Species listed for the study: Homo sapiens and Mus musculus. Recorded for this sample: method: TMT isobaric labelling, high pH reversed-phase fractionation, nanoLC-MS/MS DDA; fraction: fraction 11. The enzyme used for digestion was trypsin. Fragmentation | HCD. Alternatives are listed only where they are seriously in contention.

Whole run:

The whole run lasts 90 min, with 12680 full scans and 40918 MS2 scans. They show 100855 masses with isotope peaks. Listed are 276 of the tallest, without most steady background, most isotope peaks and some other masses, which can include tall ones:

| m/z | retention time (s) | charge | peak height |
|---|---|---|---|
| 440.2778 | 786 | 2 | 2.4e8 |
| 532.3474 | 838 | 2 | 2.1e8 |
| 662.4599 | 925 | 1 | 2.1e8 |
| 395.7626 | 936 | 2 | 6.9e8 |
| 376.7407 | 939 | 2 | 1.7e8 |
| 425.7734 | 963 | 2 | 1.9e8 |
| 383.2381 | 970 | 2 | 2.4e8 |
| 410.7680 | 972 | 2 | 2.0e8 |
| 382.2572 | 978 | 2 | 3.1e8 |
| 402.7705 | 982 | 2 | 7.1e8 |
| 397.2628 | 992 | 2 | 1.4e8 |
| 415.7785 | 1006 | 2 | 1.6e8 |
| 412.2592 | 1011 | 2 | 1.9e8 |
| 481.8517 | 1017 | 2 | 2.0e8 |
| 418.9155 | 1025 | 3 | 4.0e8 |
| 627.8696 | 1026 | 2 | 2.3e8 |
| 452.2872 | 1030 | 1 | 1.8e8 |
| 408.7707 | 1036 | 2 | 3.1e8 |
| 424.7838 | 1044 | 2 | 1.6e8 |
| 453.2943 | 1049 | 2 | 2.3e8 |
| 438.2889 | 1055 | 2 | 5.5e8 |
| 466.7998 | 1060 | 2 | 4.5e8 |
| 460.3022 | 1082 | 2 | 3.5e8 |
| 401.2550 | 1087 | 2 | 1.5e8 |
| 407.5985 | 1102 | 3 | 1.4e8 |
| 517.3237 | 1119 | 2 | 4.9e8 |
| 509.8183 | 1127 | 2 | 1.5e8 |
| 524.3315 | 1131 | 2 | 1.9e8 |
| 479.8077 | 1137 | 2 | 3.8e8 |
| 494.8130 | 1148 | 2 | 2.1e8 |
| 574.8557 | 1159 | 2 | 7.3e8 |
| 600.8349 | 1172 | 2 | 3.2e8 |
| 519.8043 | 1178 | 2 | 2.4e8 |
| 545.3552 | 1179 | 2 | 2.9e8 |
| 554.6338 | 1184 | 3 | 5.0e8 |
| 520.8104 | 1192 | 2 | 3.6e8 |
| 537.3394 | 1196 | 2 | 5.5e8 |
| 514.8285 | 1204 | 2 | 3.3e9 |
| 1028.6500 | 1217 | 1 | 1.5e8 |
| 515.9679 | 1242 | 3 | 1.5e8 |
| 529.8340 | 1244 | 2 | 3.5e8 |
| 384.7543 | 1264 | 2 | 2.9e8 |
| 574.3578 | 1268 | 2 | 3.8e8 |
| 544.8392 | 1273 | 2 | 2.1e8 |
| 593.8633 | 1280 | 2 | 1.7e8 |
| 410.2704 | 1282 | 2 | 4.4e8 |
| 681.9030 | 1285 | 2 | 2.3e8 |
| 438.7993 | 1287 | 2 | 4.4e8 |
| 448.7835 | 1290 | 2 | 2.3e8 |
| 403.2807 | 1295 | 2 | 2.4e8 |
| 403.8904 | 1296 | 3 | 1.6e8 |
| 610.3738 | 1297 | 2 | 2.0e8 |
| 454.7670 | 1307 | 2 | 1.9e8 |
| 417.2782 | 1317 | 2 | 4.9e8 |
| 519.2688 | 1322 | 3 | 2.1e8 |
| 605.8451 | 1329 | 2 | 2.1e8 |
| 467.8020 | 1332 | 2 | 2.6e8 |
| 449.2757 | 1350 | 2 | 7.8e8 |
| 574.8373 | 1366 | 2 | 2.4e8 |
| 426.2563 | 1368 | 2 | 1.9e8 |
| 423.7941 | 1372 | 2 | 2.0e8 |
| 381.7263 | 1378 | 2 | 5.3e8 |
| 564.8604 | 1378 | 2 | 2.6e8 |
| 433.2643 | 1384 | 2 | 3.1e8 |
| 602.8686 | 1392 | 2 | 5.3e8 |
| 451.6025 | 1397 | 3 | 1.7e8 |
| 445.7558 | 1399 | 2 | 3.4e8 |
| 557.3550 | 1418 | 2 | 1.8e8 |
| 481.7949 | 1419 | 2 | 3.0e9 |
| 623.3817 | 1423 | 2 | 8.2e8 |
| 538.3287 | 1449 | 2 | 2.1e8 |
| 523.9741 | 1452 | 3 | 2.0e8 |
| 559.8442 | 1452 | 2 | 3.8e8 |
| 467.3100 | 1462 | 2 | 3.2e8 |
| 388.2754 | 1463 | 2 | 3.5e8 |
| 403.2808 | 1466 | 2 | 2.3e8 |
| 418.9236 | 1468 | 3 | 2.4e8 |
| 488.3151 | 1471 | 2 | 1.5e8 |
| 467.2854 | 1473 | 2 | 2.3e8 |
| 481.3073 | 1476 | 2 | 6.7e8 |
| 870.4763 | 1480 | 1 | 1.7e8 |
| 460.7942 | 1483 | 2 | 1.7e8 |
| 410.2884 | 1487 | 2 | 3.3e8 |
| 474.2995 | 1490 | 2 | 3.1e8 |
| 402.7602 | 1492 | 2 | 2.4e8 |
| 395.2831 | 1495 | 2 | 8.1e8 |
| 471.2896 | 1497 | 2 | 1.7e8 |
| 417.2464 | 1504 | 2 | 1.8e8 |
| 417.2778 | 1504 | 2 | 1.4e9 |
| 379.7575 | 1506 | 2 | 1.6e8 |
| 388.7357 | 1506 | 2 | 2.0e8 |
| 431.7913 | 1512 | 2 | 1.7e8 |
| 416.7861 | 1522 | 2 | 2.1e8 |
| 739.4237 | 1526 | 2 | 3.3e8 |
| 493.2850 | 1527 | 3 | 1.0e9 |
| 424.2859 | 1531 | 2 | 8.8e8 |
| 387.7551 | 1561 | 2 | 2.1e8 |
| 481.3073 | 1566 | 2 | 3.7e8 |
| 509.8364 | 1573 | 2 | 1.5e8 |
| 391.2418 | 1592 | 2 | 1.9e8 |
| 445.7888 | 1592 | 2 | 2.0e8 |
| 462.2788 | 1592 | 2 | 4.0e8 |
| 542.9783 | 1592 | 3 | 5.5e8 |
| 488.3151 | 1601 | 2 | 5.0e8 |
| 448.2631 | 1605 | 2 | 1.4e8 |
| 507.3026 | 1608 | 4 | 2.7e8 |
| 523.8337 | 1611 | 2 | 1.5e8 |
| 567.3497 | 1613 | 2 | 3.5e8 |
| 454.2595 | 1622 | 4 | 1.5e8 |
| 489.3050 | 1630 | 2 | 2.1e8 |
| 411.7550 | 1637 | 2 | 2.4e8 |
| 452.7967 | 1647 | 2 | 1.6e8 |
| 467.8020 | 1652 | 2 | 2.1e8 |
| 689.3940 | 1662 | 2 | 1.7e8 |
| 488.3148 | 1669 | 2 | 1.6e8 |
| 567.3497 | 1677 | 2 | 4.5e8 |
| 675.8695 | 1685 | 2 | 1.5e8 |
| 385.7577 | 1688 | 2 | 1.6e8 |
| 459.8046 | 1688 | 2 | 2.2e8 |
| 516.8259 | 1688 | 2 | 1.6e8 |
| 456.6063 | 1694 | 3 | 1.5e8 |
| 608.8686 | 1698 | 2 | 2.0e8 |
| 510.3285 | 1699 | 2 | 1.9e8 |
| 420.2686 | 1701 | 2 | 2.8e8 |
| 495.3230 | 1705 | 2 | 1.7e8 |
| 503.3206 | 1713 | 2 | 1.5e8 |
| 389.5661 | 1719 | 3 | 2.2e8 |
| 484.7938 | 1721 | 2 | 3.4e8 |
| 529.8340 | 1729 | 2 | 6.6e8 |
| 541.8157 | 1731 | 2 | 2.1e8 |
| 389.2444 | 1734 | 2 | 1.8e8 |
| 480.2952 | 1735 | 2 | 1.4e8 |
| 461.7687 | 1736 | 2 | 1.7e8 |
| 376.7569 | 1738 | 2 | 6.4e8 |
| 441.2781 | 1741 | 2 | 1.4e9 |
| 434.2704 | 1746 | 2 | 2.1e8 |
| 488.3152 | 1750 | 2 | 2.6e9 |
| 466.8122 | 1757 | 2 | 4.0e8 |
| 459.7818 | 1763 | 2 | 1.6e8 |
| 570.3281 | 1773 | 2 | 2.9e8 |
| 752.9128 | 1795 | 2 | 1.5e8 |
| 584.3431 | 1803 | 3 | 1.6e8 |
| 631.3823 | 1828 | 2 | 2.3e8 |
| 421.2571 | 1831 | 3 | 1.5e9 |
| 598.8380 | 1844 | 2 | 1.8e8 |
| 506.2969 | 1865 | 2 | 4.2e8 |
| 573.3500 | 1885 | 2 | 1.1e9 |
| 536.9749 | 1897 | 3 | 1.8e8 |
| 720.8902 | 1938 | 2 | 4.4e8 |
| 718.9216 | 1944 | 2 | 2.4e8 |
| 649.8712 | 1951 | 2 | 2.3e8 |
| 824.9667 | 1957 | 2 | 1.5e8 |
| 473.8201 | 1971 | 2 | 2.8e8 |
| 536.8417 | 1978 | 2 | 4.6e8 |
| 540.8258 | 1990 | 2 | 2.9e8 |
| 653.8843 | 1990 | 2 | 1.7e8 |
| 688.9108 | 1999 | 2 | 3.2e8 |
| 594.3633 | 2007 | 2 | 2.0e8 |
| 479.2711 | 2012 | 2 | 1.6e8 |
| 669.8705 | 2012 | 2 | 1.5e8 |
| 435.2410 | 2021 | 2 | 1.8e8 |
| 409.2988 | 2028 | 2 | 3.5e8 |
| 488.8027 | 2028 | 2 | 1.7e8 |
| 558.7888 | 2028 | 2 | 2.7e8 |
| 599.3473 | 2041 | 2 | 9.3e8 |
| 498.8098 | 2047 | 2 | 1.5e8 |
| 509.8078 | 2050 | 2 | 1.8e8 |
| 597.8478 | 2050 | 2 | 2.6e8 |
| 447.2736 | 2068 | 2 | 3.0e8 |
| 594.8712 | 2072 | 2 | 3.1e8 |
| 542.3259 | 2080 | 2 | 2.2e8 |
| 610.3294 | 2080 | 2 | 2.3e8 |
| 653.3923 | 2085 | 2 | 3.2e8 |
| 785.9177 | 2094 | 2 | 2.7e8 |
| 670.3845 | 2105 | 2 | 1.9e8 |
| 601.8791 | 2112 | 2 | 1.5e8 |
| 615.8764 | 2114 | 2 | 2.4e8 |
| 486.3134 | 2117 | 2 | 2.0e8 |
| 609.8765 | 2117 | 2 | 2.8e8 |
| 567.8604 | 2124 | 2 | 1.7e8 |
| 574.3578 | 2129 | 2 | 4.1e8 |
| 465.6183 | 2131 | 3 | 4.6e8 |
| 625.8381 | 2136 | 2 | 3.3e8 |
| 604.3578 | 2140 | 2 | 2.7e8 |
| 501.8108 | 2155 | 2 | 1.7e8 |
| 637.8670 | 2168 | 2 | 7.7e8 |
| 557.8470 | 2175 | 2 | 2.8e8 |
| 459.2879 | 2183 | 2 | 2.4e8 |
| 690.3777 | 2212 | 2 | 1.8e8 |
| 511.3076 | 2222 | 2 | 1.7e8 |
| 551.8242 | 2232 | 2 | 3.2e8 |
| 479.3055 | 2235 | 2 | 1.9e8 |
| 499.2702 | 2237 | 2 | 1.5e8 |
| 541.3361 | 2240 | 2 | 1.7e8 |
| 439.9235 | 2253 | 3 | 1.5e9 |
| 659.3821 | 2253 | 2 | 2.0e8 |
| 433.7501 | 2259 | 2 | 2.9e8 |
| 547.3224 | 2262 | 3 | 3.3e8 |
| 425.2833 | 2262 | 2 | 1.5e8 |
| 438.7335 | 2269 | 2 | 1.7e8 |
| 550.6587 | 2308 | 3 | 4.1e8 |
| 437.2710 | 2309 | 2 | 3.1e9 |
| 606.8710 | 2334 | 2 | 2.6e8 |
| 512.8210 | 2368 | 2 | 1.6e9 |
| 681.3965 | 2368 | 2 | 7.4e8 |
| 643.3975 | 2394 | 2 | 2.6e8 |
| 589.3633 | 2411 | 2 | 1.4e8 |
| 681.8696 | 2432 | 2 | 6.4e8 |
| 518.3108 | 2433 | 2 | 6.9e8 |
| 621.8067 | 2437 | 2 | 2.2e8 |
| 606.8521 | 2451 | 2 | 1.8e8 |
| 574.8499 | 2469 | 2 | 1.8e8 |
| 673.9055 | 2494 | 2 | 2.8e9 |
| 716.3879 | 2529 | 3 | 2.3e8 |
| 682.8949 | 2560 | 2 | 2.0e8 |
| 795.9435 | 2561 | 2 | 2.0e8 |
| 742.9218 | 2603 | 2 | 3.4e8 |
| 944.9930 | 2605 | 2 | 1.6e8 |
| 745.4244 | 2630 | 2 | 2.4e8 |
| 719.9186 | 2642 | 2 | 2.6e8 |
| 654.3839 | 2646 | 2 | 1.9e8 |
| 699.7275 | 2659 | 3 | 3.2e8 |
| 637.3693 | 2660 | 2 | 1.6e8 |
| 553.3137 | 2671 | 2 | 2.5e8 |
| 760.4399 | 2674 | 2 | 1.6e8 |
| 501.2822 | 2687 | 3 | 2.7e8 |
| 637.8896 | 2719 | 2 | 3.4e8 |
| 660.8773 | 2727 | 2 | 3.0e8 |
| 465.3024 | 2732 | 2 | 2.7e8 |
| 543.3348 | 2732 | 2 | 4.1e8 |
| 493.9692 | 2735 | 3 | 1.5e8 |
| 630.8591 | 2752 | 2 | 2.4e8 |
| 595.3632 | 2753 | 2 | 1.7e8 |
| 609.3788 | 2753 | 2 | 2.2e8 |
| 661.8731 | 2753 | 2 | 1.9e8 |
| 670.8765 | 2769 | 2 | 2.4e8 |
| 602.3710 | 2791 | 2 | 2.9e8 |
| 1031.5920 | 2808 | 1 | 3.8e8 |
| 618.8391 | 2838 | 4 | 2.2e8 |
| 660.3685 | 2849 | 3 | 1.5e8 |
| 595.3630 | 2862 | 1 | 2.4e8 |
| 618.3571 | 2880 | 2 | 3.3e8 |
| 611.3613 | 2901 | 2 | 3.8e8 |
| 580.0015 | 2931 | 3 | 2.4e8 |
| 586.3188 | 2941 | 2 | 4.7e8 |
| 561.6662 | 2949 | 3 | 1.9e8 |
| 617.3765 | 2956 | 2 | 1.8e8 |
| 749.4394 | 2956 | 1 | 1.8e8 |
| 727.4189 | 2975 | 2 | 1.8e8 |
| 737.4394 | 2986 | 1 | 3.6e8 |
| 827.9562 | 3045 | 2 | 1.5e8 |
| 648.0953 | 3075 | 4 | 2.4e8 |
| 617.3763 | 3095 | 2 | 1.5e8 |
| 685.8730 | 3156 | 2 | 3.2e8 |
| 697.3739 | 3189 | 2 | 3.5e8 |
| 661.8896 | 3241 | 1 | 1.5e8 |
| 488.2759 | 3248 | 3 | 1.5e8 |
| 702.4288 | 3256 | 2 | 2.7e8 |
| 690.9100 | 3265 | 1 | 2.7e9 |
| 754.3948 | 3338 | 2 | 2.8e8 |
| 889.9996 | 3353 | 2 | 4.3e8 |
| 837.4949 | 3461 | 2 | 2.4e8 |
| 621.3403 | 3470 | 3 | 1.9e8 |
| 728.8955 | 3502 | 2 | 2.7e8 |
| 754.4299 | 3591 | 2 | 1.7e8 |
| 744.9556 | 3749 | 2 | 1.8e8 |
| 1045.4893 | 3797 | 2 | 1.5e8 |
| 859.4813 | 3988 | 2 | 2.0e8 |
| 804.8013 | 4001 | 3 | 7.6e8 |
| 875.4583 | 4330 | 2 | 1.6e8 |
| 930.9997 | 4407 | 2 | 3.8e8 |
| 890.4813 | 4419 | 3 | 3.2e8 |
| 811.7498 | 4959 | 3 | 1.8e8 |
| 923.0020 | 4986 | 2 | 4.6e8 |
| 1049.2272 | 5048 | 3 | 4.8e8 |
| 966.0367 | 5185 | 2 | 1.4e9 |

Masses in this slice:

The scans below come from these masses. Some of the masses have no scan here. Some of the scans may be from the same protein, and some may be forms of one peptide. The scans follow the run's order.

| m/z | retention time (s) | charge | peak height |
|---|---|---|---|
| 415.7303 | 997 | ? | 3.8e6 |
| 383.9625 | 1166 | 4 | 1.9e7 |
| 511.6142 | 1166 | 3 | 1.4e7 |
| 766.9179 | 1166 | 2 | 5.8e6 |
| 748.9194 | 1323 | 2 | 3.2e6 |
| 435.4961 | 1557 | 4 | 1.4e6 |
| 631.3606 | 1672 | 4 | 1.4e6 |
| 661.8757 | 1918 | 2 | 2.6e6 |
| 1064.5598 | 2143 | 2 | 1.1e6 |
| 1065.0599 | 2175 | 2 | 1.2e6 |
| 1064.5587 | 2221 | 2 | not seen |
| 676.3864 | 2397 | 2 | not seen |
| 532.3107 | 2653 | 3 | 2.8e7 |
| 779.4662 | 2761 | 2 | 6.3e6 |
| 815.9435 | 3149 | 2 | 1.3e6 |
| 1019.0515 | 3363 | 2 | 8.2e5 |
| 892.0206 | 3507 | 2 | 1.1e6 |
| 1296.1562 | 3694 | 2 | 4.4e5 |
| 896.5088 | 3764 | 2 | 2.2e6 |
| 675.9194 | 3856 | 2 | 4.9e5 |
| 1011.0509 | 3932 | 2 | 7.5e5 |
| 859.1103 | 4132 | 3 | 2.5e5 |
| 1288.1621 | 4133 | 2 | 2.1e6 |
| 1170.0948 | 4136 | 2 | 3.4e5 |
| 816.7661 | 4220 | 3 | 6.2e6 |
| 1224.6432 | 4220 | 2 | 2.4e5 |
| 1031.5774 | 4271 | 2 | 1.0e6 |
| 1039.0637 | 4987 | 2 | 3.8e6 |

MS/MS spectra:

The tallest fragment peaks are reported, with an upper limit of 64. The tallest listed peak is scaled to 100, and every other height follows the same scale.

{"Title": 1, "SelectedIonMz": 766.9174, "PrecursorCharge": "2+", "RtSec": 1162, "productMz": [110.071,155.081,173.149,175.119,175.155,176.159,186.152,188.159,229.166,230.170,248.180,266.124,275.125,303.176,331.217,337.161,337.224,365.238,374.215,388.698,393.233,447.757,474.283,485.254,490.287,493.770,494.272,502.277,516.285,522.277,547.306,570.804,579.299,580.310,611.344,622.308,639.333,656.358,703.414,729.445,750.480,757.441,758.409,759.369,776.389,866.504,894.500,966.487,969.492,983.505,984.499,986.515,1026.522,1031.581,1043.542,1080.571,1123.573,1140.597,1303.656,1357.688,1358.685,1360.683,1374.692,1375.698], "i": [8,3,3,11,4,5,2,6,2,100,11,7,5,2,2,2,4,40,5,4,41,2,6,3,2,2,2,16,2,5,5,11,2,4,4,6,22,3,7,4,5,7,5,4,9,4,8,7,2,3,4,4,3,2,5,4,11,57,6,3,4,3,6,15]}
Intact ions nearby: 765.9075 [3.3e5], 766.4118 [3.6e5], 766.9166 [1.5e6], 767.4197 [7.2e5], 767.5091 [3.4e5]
Likeliest peptide: [+229.1629]-YPGPLHHQAQR
P(correct): 99%
From: ELAV-like protein 4 (Elavl4, Q61701)
Explained peaks: 230.170 cleaved tag, 1140.597 y10, 393.233 b1, 365.238 a1, 639.333 y5, 502.277 y4, 175.119 y1, 1123.573 y10-NH3, 570.804 y10++, 776.389 y6, 894.500 b6, 110.071 imm H, 266.124 int. HQ, 757.441 b5, 622.308 y5-NH3, 1043.542 y9, 547.306 b3, 758.409 parent-NH3++, 374.215 y3, 275.125 int. HH, 522.277 y9++, 866.504 a6, 580.310 b8++, 986.515 y8, 759.369 y6-NH3, 388.698 y6++, 729.445 a5, 485.254 y4-NH3, 1026.522 y9-NH3, 155.081 int. PG, 337.161 int. HQA, 303.176 y2, 447.757 b6++, 490.287 b2, 494.272 y8++ isotope, 969.492 y8-NH3, 516.285 b7++, 493.770 y8++

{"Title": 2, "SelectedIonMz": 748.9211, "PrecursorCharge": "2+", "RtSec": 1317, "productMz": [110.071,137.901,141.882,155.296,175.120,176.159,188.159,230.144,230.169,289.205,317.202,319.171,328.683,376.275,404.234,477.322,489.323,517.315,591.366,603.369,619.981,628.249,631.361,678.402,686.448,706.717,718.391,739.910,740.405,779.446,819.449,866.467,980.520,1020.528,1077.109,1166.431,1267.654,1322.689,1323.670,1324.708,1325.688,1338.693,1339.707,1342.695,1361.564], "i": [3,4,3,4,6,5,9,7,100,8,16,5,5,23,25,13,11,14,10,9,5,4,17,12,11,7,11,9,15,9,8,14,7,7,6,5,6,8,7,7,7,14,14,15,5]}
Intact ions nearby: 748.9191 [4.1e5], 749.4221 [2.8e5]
Likeliest peptide: [+229.1629]-SSLNSTSNTK[+229.1629]
P(correct): 99%
From: Zinc finger RNA-binding protein (Zfr, O88532)
Explained peaks: 230.169 cleaved tag, 404.234 b2, 376.275 y1, 631.361 b4, 317.202 b1, 740.405 parent-NH3++, 517.315 b3, 866.467 y6, 477.322 y2, 678.402 y4, 489.323 a3, 718.391 b5, 591.366 y3, 779.446 y5, 739.910 parent-H2O++, 603.369 a4, 289.205 a1, 819.449 b6, 980.520 y7

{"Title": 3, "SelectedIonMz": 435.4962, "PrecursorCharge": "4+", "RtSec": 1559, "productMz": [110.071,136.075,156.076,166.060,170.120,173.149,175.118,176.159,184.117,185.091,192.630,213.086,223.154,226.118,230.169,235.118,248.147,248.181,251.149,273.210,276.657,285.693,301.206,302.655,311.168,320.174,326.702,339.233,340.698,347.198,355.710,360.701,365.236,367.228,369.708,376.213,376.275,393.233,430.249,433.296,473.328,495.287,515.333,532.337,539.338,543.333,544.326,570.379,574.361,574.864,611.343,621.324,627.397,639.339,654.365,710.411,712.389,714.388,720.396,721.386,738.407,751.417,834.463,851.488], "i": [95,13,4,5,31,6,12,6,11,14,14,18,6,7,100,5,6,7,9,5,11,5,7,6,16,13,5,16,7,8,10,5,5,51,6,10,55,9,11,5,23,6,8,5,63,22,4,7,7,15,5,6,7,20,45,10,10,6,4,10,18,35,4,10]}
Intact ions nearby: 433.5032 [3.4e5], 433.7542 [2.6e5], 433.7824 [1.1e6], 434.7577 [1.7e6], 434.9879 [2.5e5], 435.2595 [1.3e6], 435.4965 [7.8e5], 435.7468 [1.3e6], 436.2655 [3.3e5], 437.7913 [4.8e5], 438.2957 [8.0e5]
Likeliest peptide: [+229.1629]-HQGSVLHPDYK[+229.1629]
P(correct): 99%
From: BRD4-interacting chromatin-remodeling complex-associated protein (Bicra, F8VPZ9)
Explained peaks: 230.169 cleaved tag, 110.071 imm H, 539.338 y2, 376.275 y1, 367.228 b1, 654.365 y3, 751.417 y4, 639.339 b4, 213.086 int. PD, 738.407 b5, 339.233 a1, 311.168 b4-H2O++, 185.091 int. PD-CO, 136.075 imm Y, 320.174 b4++, 276.657 b3++, 184.117 b1++, 710.411 a5, 851.488 b6, 376.213 y4++, 721.386 b5-NH3, 251.149 int. LH, 223.154 int. LH-CO, 248.147 b2++, 621.324 b4-H2O, 369.708 b5++, 495.287 b2, 360.701 b5-H2O++, 235.118 int. HP, 611.343 a4, 834.463 b6-NH3, 720.396 b5-H2O

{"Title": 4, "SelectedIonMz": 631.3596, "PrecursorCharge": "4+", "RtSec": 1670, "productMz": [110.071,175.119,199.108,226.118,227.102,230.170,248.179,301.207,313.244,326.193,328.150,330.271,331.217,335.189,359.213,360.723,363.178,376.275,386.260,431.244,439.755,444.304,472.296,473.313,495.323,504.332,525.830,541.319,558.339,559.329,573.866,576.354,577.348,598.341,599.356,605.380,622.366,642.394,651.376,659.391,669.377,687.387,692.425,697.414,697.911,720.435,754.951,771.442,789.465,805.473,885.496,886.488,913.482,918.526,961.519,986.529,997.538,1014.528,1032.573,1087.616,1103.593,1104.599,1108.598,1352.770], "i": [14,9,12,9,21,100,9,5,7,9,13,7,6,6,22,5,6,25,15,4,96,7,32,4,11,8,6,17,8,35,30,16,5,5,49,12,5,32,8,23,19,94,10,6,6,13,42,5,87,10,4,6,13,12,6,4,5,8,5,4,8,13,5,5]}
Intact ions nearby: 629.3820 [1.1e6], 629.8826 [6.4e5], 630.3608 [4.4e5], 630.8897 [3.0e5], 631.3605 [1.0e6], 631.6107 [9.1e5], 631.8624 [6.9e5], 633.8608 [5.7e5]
Likeliest peptide: [+229.1629]-EISQPETPQHK[+229.1629]PSTQK[+229.1629]
P(correct): 99%
From: DNA primase large subunit (Prim2, P33610)
Explained peaks: 230.170 cleaved tag, 687.387 b4, 789.465 y5, 754.951 y9++, 559.329 b3, 472.296 b2, 642.394 y7++, 573.866 y6++, 376.275 y1, 659.391 a4, 359.213 b1, 227.102 int. PE, 669.377 b4-H2O, 541.319 b3-H2O, 110.071 imm H, 328.150 int. PET, 913.482 b6, 720.435 int. PQHK[+229.1629], 199.108 int. TP, 918.526 y12++, 605.380 y3, 495.323 int. HK[+229.1629], 805.473 y10++, 226.118 int. QP, 1014.528 b7, 504.332 y2, 444.304 a2, 697.911 y8-NH3++, 697.414 y8-H2O++, 363.178 int. PQH, 331.217 a1, 986.529 a7

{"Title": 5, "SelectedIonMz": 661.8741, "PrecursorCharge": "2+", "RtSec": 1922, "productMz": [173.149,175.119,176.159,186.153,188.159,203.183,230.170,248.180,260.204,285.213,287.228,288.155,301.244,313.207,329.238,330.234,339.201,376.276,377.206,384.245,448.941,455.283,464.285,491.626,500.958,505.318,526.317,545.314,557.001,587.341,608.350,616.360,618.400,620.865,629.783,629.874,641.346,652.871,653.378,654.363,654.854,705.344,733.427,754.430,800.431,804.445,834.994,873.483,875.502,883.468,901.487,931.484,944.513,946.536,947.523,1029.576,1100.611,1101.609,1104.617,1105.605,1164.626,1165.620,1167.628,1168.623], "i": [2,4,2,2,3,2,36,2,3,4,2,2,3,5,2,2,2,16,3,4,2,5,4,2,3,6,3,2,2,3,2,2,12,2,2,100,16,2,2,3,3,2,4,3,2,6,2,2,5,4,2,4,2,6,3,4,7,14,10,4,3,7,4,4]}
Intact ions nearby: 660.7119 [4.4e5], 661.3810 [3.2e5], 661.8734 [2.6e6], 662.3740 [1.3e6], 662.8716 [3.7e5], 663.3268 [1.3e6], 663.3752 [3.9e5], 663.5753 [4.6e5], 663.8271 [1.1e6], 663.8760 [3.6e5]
Likeliest peptide: [+229.1629]-M[+15.9949]AAADIEK[+229.1629]
P(correct): 99%
From: Malignant T-cell-amplified sequence 2 (Mcts2, Q9CQ21)
Explained peaks: 629.874 parent-CH4SO++, 230.170 cleaved tag, 376.276 y1, 641.346 b5-CH4SO, 618.400 y3, 946.536 y7, 505.318 y2, 455.283 b3-CH4SO, 875.502 y6, 384.245 b2-CH4SO, 883.468 b7-CH4SO, 733.427 y4, 526.317 b4-CH4SO, 754.430 b6-CH4SO, 377.206 b1, 653.378 parent-H2O++ isotope, 652.871 parent-H2O++, 705.344 b5

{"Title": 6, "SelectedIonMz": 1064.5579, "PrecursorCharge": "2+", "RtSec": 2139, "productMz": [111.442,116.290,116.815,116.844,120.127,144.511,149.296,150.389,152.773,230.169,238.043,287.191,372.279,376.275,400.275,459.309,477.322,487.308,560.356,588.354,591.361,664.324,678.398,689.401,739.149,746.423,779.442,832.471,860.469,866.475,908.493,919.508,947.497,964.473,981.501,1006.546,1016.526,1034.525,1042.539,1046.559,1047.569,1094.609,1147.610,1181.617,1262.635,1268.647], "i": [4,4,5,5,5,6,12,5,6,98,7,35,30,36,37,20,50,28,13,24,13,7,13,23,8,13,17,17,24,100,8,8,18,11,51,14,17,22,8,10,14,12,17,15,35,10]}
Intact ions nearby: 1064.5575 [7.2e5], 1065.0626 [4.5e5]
Compared with scan 2, this peptide measures about 631.27 Da heavier. The peaks in common include scan 2's y1, y2, y3, y4, y5 and y6. Shifted by that mass: scan 2's b4 to 1262.635 (b11 here).
Likeliest peptide: [+229.1629]-GLSTTGNSSLN[+0.9840]STSNTK[+229.1629]
P(correct): 99%
From: Zinc finger RNA-binding protein (Zfr, O88532)
Explained peaks: 866.475 y6, 230.169 cleaved tag, 981.501 y7, 477.322 y2, 400.275 b2, 376.275 y1, 287.191 b1, 1262.635 b11, 372.279 a2, 487.308 b3, 588.354 b4, 860.469 b7, 689.401 b5, 1034.525 b9, 459.309 a3, 947.497 b8, 1147.610 b10, 1016.526 b9-H2O, 832.471 a7, 779.442 y5, 1181.617 y9, 746.423 b6, 560.356 a4, 591.361 y3, 678.398 y4, 964.473 y7-NH3, 1268.647 y10, 919.508 a8

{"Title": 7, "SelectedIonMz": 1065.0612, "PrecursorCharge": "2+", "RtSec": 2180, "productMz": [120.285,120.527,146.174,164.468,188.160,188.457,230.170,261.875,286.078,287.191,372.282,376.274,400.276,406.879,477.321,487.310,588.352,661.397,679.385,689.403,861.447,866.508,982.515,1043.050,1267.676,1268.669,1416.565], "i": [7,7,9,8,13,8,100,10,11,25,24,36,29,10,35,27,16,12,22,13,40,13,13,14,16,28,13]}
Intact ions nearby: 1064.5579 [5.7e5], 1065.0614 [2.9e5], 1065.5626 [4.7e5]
Likeliest peptide: [+229.1629]-GLSTTGN[+0.9840]SSLNSTSNTK[+229.1629] with an M+1 precursor
P(correct): 60%
Alternative assignments: [+229.1629]-GLSTTGNSSLNSTSN[+0.9840]TK[+229.1629] with an M+1 precursor (30%)
From: Zinc finger RNA-binding protein (Zfr, O88532)
Explained peaks for the leading candidate: 230.170 cleaved tag, 861.447 b7, 376.274 y1, 477.321 y2, 400.276 b2, 1268.669 y10 isotope, 487.310 b3, 287.191 b1, 372.282 a2, 588.352 b4, 1267.676 y10, 689.403 b5

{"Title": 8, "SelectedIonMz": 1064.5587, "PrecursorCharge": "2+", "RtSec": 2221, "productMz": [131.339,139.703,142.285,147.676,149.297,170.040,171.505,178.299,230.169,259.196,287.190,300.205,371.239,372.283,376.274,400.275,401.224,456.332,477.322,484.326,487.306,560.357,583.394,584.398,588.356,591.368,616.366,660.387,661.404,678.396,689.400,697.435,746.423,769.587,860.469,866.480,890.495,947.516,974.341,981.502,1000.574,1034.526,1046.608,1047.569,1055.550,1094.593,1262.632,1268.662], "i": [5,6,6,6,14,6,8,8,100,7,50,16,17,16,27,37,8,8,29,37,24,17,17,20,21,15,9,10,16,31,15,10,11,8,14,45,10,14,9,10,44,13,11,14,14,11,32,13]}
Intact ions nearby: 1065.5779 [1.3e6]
Same precursor as scan 6. The peaks in common include scan 6's b11, y1, y2, y3, y4, y6, y7 and y10.
Likeliest peptide: [+229.1629]-GLSTTGNSSLN[+0.9840]STSNTK[+229.1629]
P(correct): 99%
From: Zinc finger RNA-binding protein (Zfr, O88532)
Explained peaks: 230.169 cleaved tag, 287.190 b1, 866.480 y6, 400.275 b2, 1262.632 b11, 678.396 y4, 477.322 y2, 376.274 y1, 487.306 b3, 588.356 b4, 560.357 a4, 372.283 a2, 661.404 a5, 591.368 y3, 689.400 b5, 860.469 b7, 1055.550 parent-H2O++, 1268.662 y10, 1034.526 b9, 1094.593 y8, 746.423 b6, 660.387 y4-H2O, 981.502 y7, 259.196 a1

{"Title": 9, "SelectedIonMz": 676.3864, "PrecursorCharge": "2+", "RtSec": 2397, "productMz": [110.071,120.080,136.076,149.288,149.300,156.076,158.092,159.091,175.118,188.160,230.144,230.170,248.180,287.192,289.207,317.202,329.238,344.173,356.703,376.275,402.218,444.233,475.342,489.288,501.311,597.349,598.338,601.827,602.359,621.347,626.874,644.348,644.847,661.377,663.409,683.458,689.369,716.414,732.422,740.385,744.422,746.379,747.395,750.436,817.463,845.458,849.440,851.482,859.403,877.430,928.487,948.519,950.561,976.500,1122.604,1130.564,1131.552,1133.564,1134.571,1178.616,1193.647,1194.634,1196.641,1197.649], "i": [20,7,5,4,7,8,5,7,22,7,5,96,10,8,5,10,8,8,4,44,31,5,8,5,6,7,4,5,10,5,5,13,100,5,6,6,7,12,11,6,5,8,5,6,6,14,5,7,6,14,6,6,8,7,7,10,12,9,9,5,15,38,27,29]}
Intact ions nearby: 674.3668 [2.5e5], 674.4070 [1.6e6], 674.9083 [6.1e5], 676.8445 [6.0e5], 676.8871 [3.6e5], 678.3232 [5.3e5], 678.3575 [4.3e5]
Likeliest peptide: [+229.1629]-GDVTSGMVK[+229.1629]
P(correct): 99%
From: Zinc finger RNA-binding protein (Zfr, O88532)
Explained peaks: 230.170 cleaved tag, 376.275 y1, 402.218 b2, 877.430 b7, 732.422 y5-H2O, 950.561 y7, 287.192 b1, 475.342 y2, 746.379 b6, 976.500 b8, 851.482 y6, 689.369 b5, 663.409 y4, 859.403 b7-H2O, 750.436 y5, 661.377 a5, 849.440 a7

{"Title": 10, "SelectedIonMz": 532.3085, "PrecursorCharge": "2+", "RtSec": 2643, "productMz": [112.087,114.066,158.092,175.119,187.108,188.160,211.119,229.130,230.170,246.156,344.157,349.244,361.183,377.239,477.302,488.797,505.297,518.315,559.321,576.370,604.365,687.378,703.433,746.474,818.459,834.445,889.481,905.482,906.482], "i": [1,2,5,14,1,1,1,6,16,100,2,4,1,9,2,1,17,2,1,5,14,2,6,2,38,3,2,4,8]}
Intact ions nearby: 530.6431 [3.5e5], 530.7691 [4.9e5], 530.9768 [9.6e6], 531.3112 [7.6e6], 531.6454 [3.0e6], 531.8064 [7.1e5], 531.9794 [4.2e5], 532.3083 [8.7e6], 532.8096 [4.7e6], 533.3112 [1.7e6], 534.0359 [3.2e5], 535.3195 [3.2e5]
Likeliest peptide: [+229.1629]-FQVVDAR
P(correct): 99%
From: 3-mercaptopyruvate sulfurtransferase (Mpst, Q99J99)
Explained peaks: 246.156 y2, 818.459 b5, 505.297 b2, 230.170 cleaved tag, 604.365 b3, 175.119 y1, 377.239 b1, 229.130 y2-NH3, 703.433 b4, 158.092 y1-NH3, 576.370 a3, 349.244 a1, 687.378 y6, 344.157 y3-NH3, 477.302 a2, 361.183 y3, 559.321 y5, 112.087 imm R-NH3

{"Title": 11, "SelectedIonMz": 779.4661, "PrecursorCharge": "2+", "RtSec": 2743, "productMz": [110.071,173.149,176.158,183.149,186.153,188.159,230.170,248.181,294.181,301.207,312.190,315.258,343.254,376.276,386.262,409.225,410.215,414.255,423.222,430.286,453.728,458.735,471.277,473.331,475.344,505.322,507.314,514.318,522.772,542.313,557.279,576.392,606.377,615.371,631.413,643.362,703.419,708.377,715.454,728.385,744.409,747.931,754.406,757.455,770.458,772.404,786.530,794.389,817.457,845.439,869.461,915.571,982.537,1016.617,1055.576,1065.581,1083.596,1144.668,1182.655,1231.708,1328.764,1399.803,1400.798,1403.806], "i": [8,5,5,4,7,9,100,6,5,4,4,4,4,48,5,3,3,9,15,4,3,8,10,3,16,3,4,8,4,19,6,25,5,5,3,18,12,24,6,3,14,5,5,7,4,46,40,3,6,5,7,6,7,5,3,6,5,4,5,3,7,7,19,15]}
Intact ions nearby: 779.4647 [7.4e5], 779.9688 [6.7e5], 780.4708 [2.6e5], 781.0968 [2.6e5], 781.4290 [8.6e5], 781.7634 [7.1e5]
Likeliest peptide: [+229.1629]-PSGATEPITVK[+229.1629]
P(correct): 99%
From: ELAV-like protein 4 (Elavl4, Q61701)
Explained peaks: 230.170 cleaved tag, 376.276 y1, 772.404 b6, 786.530 y5, 576.392 y3, 542.313 b4, 643.362 b5, 475.344 y2, 744.409 a6, 471.277 b3, 414.255 b2, 514.318 a4, 869.461 b7, 982.537 b8, 1065.581 b9-H2O, 915.571 y6, 1083.596 b9, 1182.655 b10, 294.181 int. PIT-H2O, 386.262 a2, 1016.617 y7, 1144.668 y9, 770.458 parent-H2O++, 312.190 int. PIT, 1231.708 y10

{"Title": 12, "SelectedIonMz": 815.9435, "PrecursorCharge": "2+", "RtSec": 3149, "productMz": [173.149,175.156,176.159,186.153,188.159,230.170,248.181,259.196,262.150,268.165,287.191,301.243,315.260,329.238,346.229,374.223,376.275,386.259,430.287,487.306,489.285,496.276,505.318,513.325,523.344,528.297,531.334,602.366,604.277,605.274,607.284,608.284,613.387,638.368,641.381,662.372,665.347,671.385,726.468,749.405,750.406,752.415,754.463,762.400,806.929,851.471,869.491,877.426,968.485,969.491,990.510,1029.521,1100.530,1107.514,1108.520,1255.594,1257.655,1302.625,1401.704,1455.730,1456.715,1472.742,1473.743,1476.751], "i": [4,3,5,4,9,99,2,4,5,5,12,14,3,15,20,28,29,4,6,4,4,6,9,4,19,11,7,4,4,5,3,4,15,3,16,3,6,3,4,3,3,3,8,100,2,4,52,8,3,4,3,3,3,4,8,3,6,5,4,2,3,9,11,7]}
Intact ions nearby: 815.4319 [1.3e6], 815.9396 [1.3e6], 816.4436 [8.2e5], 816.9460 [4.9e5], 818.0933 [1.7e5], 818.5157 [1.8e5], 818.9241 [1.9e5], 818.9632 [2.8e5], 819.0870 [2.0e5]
Likeliest peptide: [+229.1629]-GSPGLLDPC[+57.0215]EK[+229.1629]
P(correct): 99%
From: Zinc finger RNA-binding protein (Zfr, O88532)
Explained peaks: 762.400 y4, 230.170 cleaved tag, 869.491 b7, 376.275 y1, 374.223 b2, 346.229 a2, 641.381 b5, 613.387 a5, 287.191 b1, 528.297 b4, 505.318 y2, 754.463 b6, 877.426 y5, 496.276 int. PGLLD, 665.347 y3, 268.165 int. PGL, 259.196 a1, 726.468 a6, 487.306 y2-H2O, 990.510 y6
Apparently also in the isolation window: [+229.1629]-VTTMSENDFK[+229.1629] [z=2] - 430.287 b2, 523.344 y2, 531.334 b3, 638.368 y3, 662.372 b4, 749.405 b5, 752.415 y4, 968.485 y6, 1107.514 b8

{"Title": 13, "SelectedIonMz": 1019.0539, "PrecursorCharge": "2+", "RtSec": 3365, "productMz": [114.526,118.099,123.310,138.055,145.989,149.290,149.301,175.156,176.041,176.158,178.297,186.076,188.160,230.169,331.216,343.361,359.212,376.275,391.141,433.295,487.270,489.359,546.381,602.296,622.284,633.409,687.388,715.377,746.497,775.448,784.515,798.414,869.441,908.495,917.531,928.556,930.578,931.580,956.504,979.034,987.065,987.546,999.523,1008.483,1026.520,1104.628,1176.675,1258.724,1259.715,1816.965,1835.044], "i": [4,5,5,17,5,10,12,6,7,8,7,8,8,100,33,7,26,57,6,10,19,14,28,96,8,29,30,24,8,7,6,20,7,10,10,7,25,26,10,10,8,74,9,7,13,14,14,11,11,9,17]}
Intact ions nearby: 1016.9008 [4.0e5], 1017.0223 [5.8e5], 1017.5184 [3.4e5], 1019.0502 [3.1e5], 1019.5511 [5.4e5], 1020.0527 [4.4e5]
Likeliest peptide: [+229.1629]-EQDIM[+15.9949]ASSPSLSGIK[+229.1629]
P(correct): 99%
From: DNA primase large subunit (Prim2, P33610)
Explained peaks: 230.169 cleaved tag, 602.296 b3, 376.275 y1, 331.216 a1, 687.388 a4, 633.409 y4, 546.381 y3, 931.580 y7 isotope, 359.212 b1, 930.578 y7, 715.377 b4, 798.414 b5-CH4SO, 487.270 b2, 1104.628 y9, 489.359 y2, 1258.724 y11-CH4SO, 746.497 y5

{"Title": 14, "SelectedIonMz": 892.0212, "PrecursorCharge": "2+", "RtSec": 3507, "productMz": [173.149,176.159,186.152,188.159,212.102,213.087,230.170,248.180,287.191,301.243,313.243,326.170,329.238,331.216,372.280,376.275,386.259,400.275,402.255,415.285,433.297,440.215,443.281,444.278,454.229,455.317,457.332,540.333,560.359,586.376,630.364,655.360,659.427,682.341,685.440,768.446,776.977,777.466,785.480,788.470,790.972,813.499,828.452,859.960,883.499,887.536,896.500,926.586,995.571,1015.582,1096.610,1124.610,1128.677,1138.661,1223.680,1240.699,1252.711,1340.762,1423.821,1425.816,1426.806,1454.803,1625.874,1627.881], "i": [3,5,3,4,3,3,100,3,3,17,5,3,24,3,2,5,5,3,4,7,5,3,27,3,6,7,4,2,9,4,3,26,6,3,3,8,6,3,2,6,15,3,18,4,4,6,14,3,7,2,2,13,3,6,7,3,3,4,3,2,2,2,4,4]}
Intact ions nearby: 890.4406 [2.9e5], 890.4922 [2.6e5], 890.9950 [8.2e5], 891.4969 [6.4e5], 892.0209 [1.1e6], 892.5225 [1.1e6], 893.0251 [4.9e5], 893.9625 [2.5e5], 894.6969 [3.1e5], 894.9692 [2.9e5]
Likeliest peptide: [+229.1629]-VNPDLQVEVK[+229.1629]PS
P(correct): 99%
From: Zinc finger RNA-binding protein (Zfr, O88532)
Explained peaks: 230.170 cleaved tag, 443.281 b2, 655.360 b4, 329.238 b1, 301.243 a1, 790.972 b10++, 896.500 b6, 1124.610 b8, 560.359 y3, 768.446 b5, 995.571 b7, 455.317 int. K[+229.1629]P, 415.285 a2, 1223.680 b9, 659.427 y4, 887.536 y6, 788.470 y5, 454.229 int. PDLQ, 1340.762 y10, 586.376 int. EVK[+229.1629], 457.332 int. VK[+229.1629], 883.499 parent-NH3++, 685.440 int. VEVK[+229.1629], 682.341 int. PDLQVE, 1128.677 y8, 212.102 int. NP, 440.215 int. NPDL, 326.170 int. PDL, 213.087 int. PD, 1096.610 a8, 540.333 b3, 1454.803 y11

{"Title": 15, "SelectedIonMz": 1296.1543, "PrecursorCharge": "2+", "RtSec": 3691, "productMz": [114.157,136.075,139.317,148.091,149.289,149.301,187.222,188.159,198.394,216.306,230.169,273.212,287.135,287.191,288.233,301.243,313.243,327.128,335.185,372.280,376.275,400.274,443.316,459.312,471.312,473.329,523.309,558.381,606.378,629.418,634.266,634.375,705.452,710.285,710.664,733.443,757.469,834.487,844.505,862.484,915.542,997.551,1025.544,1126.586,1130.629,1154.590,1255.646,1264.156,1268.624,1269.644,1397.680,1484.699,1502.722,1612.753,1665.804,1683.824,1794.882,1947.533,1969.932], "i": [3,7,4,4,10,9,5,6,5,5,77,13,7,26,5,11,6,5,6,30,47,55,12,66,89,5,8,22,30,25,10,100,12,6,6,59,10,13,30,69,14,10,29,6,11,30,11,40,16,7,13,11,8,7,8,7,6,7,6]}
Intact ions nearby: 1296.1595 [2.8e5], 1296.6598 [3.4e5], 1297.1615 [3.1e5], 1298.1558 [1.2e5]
Likeliest peptide: [+229.1629]-GLAYVEYENESQASQAVM[+15.9949]K[+229.1629]
P(correct): 99%
From: Spliceosome associated factor 3, U4/U6 recycling protein (Sart3, Q9JLI8)
Explained peaks: 634.375 b4, 471.312 b3, 230.169 cleaved tag, 862.484 b6, 459.312 y2-CH4SO, 733.443 b5, 400.274 b2, 376.275 y1, 1264.156 parent-CH4SO++, 844.505 y6-CH4SO, 1154.590 b8, 606.378 a4, 372.280 a2, 1025.544 b7, 287.191 b1, 629.418 y4-CH4SO, 558.381 y3-CH4SO, 1268.624 b9, 915.542 y7-CH4SO, 834.487 a6, 1397.680 b10, 705.452 a5, 443.316 a3, 1130.629 y9-CH4SO, 1484.699 b11, 997.551 a7, 523.309 y2, 1665.804 b13-H2O, 287.135 int. SQA, 1612.753 b12, 136.075 imm Y, 1969.932 b16

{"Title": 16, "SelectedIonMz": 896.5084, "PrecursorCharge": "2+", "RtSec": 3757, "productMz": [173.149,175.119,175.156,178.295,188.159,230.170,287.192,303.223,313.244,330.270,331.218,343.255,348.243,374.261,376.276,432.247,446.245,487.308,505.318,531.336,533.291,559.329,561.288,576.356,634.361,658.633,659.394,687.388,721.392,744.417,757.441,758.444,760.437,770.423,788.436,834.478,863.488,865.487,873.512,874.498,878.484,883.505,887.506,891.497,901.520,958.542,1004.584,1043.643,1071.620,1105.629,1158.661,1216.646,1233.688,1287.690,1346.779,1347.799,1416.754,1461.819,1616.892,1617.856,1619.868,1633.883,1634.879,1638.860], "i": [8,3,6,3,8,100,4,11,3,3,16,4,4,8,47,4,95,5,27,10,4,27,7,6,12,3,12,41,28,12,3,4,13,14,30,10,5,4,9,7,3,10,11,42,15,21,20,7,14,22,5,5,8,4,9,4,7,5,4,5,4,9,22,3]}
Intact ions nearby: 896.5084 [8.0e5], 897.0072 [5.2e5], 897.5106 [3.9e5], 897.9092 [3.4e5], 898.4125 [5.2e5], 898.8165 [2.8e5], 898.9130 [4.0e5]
Likeliest peptide: [+229.1629]-TDLQTLGLSEEK[+229.1629]
P(correct): 99%
From: COMM domain-containing protein 7 (Commd7, Q8BG94)
Explained peaks: 230.170 cleaved tag, 446.245 b2, 376.276 y1, 891.497 y6, 687.388 b4, 788.436 b5, 721.392 y4, 559.329 b3, 505.318 y2, 1105.629 y8, 958.542 b7, 1004.584 y7, 331.218 b1, 901.520 b6, 770.423 b5-H2O, 1071.620 b8, 760.437 a5, 659.394 a4, 634.361 y3, 887.506 parent-H2O++, 303.223 a1, 883.505 b6-H2O, 834.478 y5, 531.336 a3, 1346.779 y10, 1233.688 y9, 1416.754 b11, 1158.661 b9, 487.308 y2-H2O, 1287.690 b10

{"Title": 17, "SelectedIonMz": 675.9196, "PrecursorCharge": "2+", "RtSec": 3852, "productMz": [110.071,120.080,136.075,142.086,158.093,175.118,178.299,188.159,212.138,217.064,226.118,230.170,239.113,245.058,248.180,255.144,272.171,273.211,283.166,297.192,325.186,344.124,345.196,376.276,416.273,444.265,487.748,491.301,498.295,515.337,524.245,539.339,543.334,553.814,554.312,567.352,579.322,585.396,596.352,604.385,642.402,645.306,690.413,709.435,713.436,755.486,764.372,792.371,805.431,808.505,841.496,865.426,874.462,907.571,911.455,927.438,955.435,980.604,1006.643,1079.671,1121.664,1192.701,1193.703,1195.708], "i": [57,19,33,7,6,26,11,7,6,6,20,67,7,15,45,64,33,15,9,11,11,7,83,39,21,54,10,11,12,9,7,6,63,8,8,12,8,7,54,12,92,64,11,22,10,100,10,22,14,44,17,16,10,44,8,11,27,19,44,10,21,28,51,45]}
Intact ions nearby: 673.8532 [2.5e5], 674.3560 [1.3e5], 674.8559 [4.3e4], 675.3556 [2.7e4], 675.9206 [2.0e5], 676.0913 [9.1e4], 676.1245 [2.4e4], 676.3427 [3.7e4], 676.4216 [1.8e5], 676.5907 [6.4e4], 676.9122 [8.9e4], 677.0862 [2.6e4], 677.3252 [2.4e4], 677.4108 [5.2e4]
Likeliest peptide: [+229.1629]-DVVVIPAGVPR
P(correct): 99%
From: Malate dehydrogenase, mitochondrial (Mdh2, P08249)
Explained peaks: 755.486 b5, 642.402 b4, 345.196 b1, 230.170 cleaved tag, 255.144 y2-NH3, 543.334 b3, 444.265 b2, 596.352 y6, 1006.643 y10, 808.505 y8, 907.571 y9, 272.171 y2, 175.118 y1, 709.435 y7, 416.273 a2, 226.118 int. PAG, 980.604 b8, 325.186 int. PAGV, 1079.671 b9, 515.337 a3, 579.322 y6-NH3, 158.093 y1-NH3

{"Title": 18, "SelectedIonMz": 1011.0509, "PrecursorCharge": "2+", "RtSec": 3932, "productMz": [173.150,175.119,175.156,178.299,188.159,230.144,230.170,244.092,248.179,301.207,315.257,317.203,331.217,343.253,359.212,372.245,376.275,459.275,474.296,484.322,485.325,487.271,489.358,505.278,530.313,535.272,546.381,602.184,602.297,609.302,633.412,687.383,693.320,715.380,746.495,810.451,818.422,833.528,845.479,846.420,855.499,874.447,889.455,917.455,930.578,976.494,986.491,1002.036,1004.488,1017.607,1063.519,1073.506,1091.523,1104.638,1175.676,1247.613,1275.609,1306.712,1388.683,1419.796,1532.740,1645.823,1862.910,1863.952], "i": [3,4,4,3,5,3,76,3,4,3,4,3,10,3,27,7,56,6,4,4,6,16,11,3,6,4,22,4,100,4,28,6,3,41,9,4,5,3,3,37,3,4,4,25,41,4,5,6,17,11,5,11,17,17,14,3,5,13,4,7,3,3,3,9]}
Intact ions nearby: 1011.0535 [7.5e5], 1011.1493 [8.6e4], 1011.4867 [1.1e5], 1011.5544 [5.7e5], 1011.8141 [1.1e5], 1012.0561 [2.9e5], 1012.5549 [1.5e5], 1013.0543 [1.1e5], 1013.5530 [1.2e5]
Compared with scan 13, the neutral mass is about 16.01 Da lighter. Shared peaks include that scan's b4, y1, y2, y3, y4, y5, y7 and y9.
Likeliest peptide: [+229.1629]-EQDIMASSPSLSGIK[+229.1629]
P(correct): 99%
From: DNA primase large subunit (Prim2, P33610)
Explained peaks: 602.297 b3, 230.170 cleaved tag, 376.275 y1, 715.380 b4, 930.578 y7, 846.420 b5, 633.412 y4, 359.212 b1, 917.455 b6, 546.381 y3, 1104.638 y9, 1004.488 b7, 1091.523 b8, 487.271 b2, 1175.676 y10, 1306.712 y11, 1017.607 y8, 1073.506 b8-H2O, 489.358 y2, 331.217 a1, 746.495 y5, 1419.796 y12, 1002.036 parent-H2O++, 687.383 a4, 459.275 a2, 818.422 a5, 986.491 b7-H2O, 1275.609 b10, 1063.519 a8, 976.494 a7, 1388.683 b11, 1532.740 b13, 833.528 y6, 1645.823 b14, 244.092 int. QD, 1247.613 a10

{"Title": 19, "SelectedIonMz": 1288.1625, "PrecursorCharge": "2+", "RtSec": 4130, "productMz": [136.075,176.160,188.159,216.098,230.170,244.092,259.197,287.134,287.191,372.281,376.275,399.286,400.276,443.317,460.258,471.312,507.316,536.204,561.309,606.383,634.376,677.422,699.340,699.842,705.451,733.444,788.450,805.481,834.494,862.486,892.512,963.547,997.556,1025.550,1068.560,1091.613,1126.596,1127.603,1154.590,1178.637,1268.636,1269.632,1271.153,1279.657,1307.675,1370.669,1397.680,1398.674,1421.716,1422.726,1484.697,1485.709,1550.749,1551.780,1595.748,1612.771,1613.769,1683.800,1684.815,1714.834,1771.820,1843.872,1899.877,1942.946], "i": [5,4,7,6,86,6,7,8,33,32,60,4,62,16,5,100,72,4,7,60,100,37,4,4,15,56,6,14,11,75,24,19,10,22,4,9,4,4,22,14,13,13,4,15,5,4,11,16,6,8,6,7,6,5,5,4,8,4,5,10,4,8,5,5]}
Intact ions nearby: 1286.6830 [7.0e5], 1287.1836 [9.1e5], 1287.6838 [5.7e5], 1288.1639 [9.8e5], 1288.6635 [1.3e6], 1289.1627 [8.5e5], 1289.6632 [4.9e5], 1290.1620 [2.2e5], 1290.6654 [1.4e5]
Relative to scan 15, the neutral mass is about 15.98 Da lighter. Shared peaks include that scan's b6, b7, b8, b9, b10, b11, b12 and y1. Moved by the same mass: scan 15's y2 to 507.316.
Likeliest peptide: [+229.1629]-GLAYVEYENESQASQAVMK[+229.1629]
P(correct): 99%
From: Spliceosome associated factor 3, U4/U6 recycling protein (Sart3, Q9JLI8)
Explained peaks: 634.376 b4, 471.312 b3, 230.170 cleaved tag, 862.486 b6, 507.316 y2, 400.276 b2, 606.383 y3, 376.275 y1, 733.444 b5, 677.422 y4, 287.191 b1, 372.281 a2, 892.512 y6, 1025.550 b7, 1154.590 b8, 963.547 y7, 1398.674 b10 isotope, 443.317 a3, 705.451 a5, 1178.637 y9, 805.481 y5, 1269.632 b9 isotope, 1268.636 b9, 834.494 a6, 1397.680 b10, 997.556 a7, 1091.613 y8, 287.134 int. SQA, 1422.726 y11 isotope, 1613.769 b12 isotope, 1485.709 b11 isotope, 259.197 a1, 244.092 int. EN, 1421.716 y11, 216.098 int. SQ, 788.450 y5-NH3, 1484.697 b11, 1307.675 y10, 1684.815 b13 isotope, 136.075 imm Y, 1595.748 b12-NH3, 1683.800 b13, 1127.603 a8 isotope, 1612.771 b12, 1126.596 a8

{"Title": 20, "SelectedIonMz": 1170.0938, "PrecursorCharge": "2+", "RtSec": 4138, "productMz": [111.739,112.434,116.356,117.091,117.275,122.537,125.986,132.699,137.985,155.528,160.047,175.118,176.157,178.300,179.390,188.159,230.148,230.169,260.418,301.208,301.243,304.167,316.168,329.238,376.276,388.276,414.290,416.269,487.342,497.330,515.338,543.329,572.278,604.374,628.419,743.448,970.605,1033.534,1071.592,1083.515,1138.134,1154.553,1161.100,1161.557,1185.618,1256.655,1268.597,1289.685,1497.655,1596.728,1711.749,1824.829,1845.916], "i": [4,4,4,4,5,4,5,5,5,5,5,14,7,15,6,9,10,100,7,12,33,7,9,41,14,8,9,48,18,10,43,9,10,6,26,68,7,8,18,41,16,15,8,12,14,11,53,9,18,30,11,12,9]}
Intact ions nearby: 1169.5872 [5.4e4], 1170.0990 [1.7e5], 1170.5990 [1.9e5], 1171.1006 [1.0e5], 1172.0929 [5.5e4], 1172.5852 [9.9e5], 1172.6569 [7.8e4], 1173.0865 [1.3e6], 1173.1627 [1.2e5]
Likeliest peptide: [+229.1629]-VSVLDVNDNAPAFQQSSYR
P(correct): 99%
From: Protocadherin gamma-C4 (PCDHGC4, Q9Y5F7, Homo sapiens)
Explained peaks: 230.169 cleaved tag, 743.448 b5, 1268.597 y11, 416.269 b2, 515.338 b3, 329.238 b1, 1083.515 y9, 301.243 a1, 1596.728 y14, 628.419 b4, 1071.592 b8, 1497.655 y13, 487.342 a3, 1154.553 y10, 175.118 y1, 1185.618 b9, 1824.829 y16, 1161.557 parent-NH3++, 1711.749 y15, 1256.655 b10, 572.278 int. PAFQQ, 497.330 b3-H2O, 388.276 a2, 1161.100 parent-H2O++

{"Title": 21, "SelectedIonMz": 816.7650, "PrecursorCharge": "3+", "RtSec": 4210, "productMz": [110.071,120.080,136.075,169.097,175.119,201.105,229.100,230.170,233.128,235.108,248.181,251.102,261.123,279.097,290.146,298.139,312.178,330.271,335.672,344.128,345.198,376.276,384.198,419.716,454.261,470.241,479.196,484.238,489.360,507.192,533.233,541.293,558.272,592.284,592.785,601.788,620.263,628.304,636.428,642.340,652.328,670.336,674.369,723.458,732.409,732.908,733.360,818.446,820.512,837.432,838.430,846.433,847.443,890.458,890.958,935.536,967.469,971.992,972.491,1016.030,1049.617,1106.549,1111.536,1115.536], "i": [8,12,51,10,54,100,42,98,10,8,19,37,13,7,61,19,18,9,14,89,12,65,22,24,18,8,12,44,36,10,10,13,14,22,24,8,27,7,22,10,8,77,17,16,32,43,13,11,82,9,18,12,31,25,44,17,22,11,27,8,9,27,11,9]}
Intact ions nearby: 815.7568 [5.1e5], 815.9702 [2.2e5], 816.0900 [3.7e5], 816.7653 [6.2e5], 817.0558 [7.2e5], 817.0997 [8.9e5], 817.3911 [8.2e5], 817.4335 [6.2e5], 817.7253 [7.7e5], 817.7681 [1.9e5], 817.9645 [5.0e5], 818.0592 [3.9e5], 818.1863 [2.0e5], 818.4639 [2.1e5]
Likeliest peptide: [+229.1629]-SHSEPAEFSAQLDPSFIK[+229.1629]
P(correct): 99%
From: 3-mercaptopyruvate sulfurtransferase (Mpst, Q99J99)
Explained peaks: 230.170 cleaved tag, 820.512 y5, 670.336 b4, 376.276 y1, 484.238 b7++, 732.908 y11-NH3++, 489.360 y2, 732.409 y11-H2O++, 592.785 b9-H2O++ isotope, 419.716 b6++, 384.198 b5++, 592.284 b9-H2O++, 636.428 y3, 967.469 b7, 298.139 int. EPA, 838.430 b6, 454.261 b2, 935.536 y6, 723.458 y4, 335.672 b4++, 541.293 b3, 120.080 imm F, 642.340 a4, 652.328 b4-H2O, 110.071 imm H

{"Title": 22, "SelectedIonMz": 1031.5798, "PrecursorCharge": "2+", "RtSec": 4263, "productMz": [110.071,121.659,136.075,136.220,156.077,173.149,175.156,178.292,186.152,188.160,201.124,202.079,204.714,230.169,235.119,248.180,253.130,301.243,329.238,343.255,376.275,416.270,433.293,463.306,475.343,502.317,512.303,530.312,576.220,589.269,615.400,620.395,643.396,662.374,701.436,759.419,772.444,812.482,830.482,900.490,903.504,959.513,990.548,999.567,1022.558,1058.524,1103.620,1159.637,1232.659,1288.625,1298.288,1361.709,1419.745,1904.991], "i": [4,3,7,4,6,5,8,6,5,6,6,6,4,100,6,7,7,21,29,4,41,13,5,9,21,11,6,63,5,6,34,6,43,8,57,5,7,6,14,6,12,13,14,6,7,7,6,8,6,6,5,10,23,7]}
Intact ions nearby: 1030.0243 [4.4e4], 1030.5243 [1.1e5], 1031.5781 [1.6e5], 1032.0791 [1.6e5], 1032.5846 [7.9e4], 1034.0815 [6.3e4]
Likeliest peptide: [+229.1629]-VSNLPYSIEEPEVK[+229.1629]
P(correct): 99%
From: Spliceosome associated factor 3, U4/U6 recycling protein (Sart3, Q9JLI8)
Explained peaks: 230.169 cleaved tag, 530.312 b3, 701.436 y4, 643.396 b4, 376.275 y1, 615.400 a4, 329.238 b1, 1419.745 y10, 475.343 y2, 301.243 a1, 990.548 b7, 830.482 y5, 959.513 y6, 416.270 b2, 903.504 b6, 502.317 a3, 1361.709 b10, 1159.637 y8, 136.075 imm Y, 1022.558 parent-H2O++, 1103.620 b8, 201.124 int. SI, 512.303 b3-H2O, 1232.659 b9

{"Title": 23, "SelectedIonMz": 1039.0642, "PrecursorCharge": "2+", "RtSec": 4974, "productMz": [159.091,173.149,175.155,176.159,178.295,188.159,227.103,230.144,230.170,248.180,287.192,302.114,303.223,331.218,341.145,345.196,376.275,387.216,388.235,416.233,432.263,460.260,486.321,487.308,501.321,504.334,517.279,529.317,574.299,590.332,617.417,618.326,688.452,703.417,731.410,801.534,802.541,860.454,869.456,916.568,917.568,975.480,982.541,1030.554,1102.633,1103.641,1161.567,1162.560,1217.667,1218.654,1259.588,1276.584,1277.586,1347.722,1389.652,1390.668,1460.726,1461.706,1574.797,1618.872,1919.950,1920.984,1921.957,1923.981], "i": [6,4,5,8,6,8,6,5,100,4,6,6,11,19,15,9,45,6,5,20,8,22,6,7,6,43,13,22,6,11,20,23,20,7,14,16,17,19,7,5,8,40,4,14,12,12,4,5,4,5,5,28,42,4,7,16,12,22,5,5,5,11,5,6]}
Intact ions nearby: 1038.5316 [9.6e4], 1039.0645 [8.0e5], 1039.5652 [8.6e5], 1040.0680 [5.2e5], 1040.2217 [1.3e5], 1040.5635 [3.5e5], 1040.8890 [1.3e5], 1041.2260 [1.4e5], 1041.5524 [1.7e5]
Likeliest peptide: [+229.1629]-TEGTLEDWDLAIQK[+229.1629]
P(correct): 99%
From: Spliceosome associated factor 3, U4/U6 recycling protein (Sart3, Q9JLI8)
Explained peaks: 230.170 cleaved tag, 376.275 y1, 504.334 y2, 1277.586 b9 isotope, 975.480 b7, 1276.584 b9, 618.326 b4, 460.260 b2, 688.452 y4, 617.417 y3, 331.218 b1, 860.454 b6, 802.541 y5 isotope, 801.534 y5, 1030.554 parent-NH3++, 731.410 b5, 517.279 b3, 1103.641 y7 isotope, 1102.633 y7, 590.332 a4, 303.223 a1, 432.263 a2, 487.308 y2-NH3, 703.417 a5, 1389.652 b10, 302.114 int. DW, 159.091 imm W, 486.321 y2-H2O, 916.568 y6, 1161.567 b8, 1217.667 y8

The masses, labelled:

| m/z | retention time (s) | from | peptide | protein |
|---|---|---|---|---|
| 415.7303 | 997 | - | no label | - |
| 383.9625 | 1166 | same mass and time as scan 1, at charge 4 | [+229.1629]-YPGPLHHQAQR | Elavl4 |
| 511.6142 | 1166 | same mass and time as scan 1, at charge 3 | [+229.1629]-YPGPLHHQAQR | Elavl4 |
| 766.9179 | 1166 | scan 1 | [+229.1629]-YPGPLHHQAQR | Elavl4 |
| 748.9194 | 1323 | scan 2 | [+229.1629]-SSLNSTSNTK[+229.1629] | Zfr |
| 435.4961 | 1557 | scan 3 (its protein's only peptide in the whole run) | [+229.1629]-HQGSVLHPDYK[+229.1629] | Bicra (rests on one peptide) |
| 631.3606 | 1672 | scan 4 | [+229.1629]-EISQPETPQHK[+229.1629]PSTQK[+229.1629] | Prim2 |
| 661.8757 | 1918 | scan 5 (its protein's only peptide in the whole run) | [+229.1629]-M[+15.9949]AAADIEK[+229.1629] | Mcts2 (rests on one peptide) |
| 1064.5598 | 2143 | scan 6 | [+229.1629]-GLSTTGNSSLN[+0.9840]STSNTK[+229.1629] | Zfr |
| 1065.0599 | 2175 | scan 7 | [+229.1629]-GLSTTGN[+0.9840]SSLNSTSNTK[+229.1629] with an M+1 precursor (uncertain) | Zfr |
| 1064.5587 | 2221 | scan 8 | [+229.1629]-GLSTTGNSSLN[+0.9840]STSNTK[+229.1629] | Zfr |
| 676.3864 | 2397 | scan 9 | [+229.1629]-GDVTSGMVK[+229.1629] | Zfr |
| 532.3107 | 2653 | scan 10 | [+229.1629]-FQVVDAR | Mpst |
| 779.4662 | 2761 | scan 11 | [+229.1629]-PSGATEPITVK[+229.1629] | Elavl4 |
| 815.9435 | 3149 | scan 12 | [+229.1629]-GSPGLLDPC[+57.0215]EK[+229.1629] | Zfr |
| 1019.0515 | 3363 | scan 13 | [+229.1629]-EQDIM[+15.9949]ASSPSLSGIK[+229.1629] | Prim2 |
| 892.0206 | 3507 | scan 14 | [+229.1629]-VNPDLQVEVK[+229.1629]PS | Zfr |
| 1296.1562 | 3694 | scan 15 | [+229.1629]-GLAYVEYENESQASQAVM[+15.9949]K[+229.1629] | Sart3 |
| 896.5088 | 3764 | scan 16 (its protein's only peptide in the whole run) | [+229.1629]-TDLQTLGLSEEK[+229.1629] | Commd7 (rests on one peptide) |
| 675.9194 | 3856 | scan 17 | [+229.1629]-DVVVIPAGVPR | Mdh2 |
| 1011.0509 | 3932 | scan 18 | [+229.1629]-EQDIMASSPSLSGIK[+229.1629] | Prim2 |
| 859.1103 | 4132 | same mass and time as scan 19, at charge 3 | [+229.1629]-GLAYVEYENESQASQAVMK[+229.1629] | Sart3 |
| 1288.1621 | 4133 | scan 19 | [+229.1629]-GLAYVEYENESQASQAVMK[+229.1629] | Sart3 |
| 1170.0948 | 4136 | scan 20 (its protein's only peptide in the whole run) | [+229.1629]-VSVLDVNDNAPAFQQSSYR | PCDHGC4 (rests on one peptide) |
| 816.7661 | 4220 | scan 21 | [+229.1629]-SHSEPAEFSAQLDPSFIK[+229.1629] | Mpst |
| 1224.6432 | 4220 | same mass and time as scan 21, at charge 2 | [+229.1629]-SHSEPAEFSAQLDPSFIK[+229.1629] | Mpst |
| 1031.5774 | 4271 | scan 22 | [+229.1629]-VSNLPYSIEEPEVK[+229.1629] | Sart3 |
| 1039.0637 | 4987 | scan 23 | [+229.1629]-TEGTLEDWDLAIQK[+229.1629] | Sart3 |

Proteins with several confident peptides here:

- Scans 1 and 11: 2 peptides of ELAV-like protein 4 (Elavl4, Q61701). These scans cover residues 203-213 and 238-248 of its 385 residues.
- Scans 2, 6, 7, 8, 9, 12 and 14: 5 peptides of Zinc finger RNA-binding protein (Zfr, O88532). These scans cover residues 468-484, 614-625, 880-888 and 983-993 of its 1074 residues.
- Scans 4, 13 and 18: 2 peptides of DNA primase large subunit (Prim2, P33610). These scans cover residues 163-177 and 464-479 of its 505 residues.
- Scans 10 and 21: 2 peptides of 3-mercaptopyruvate sulfurtransferase (Mpst, Q99J99). These scans cover residues 147-164 and 178-184 of its 297 residues.
- Scans 15, 19, 22 and 23: 3 peptides of Spliceosome associated factor 3, U4/U6 recycling protein (Sart3, Q9JLI8). These scans cover residues 556-569, 708-721 and 842-860 of its 962 residues.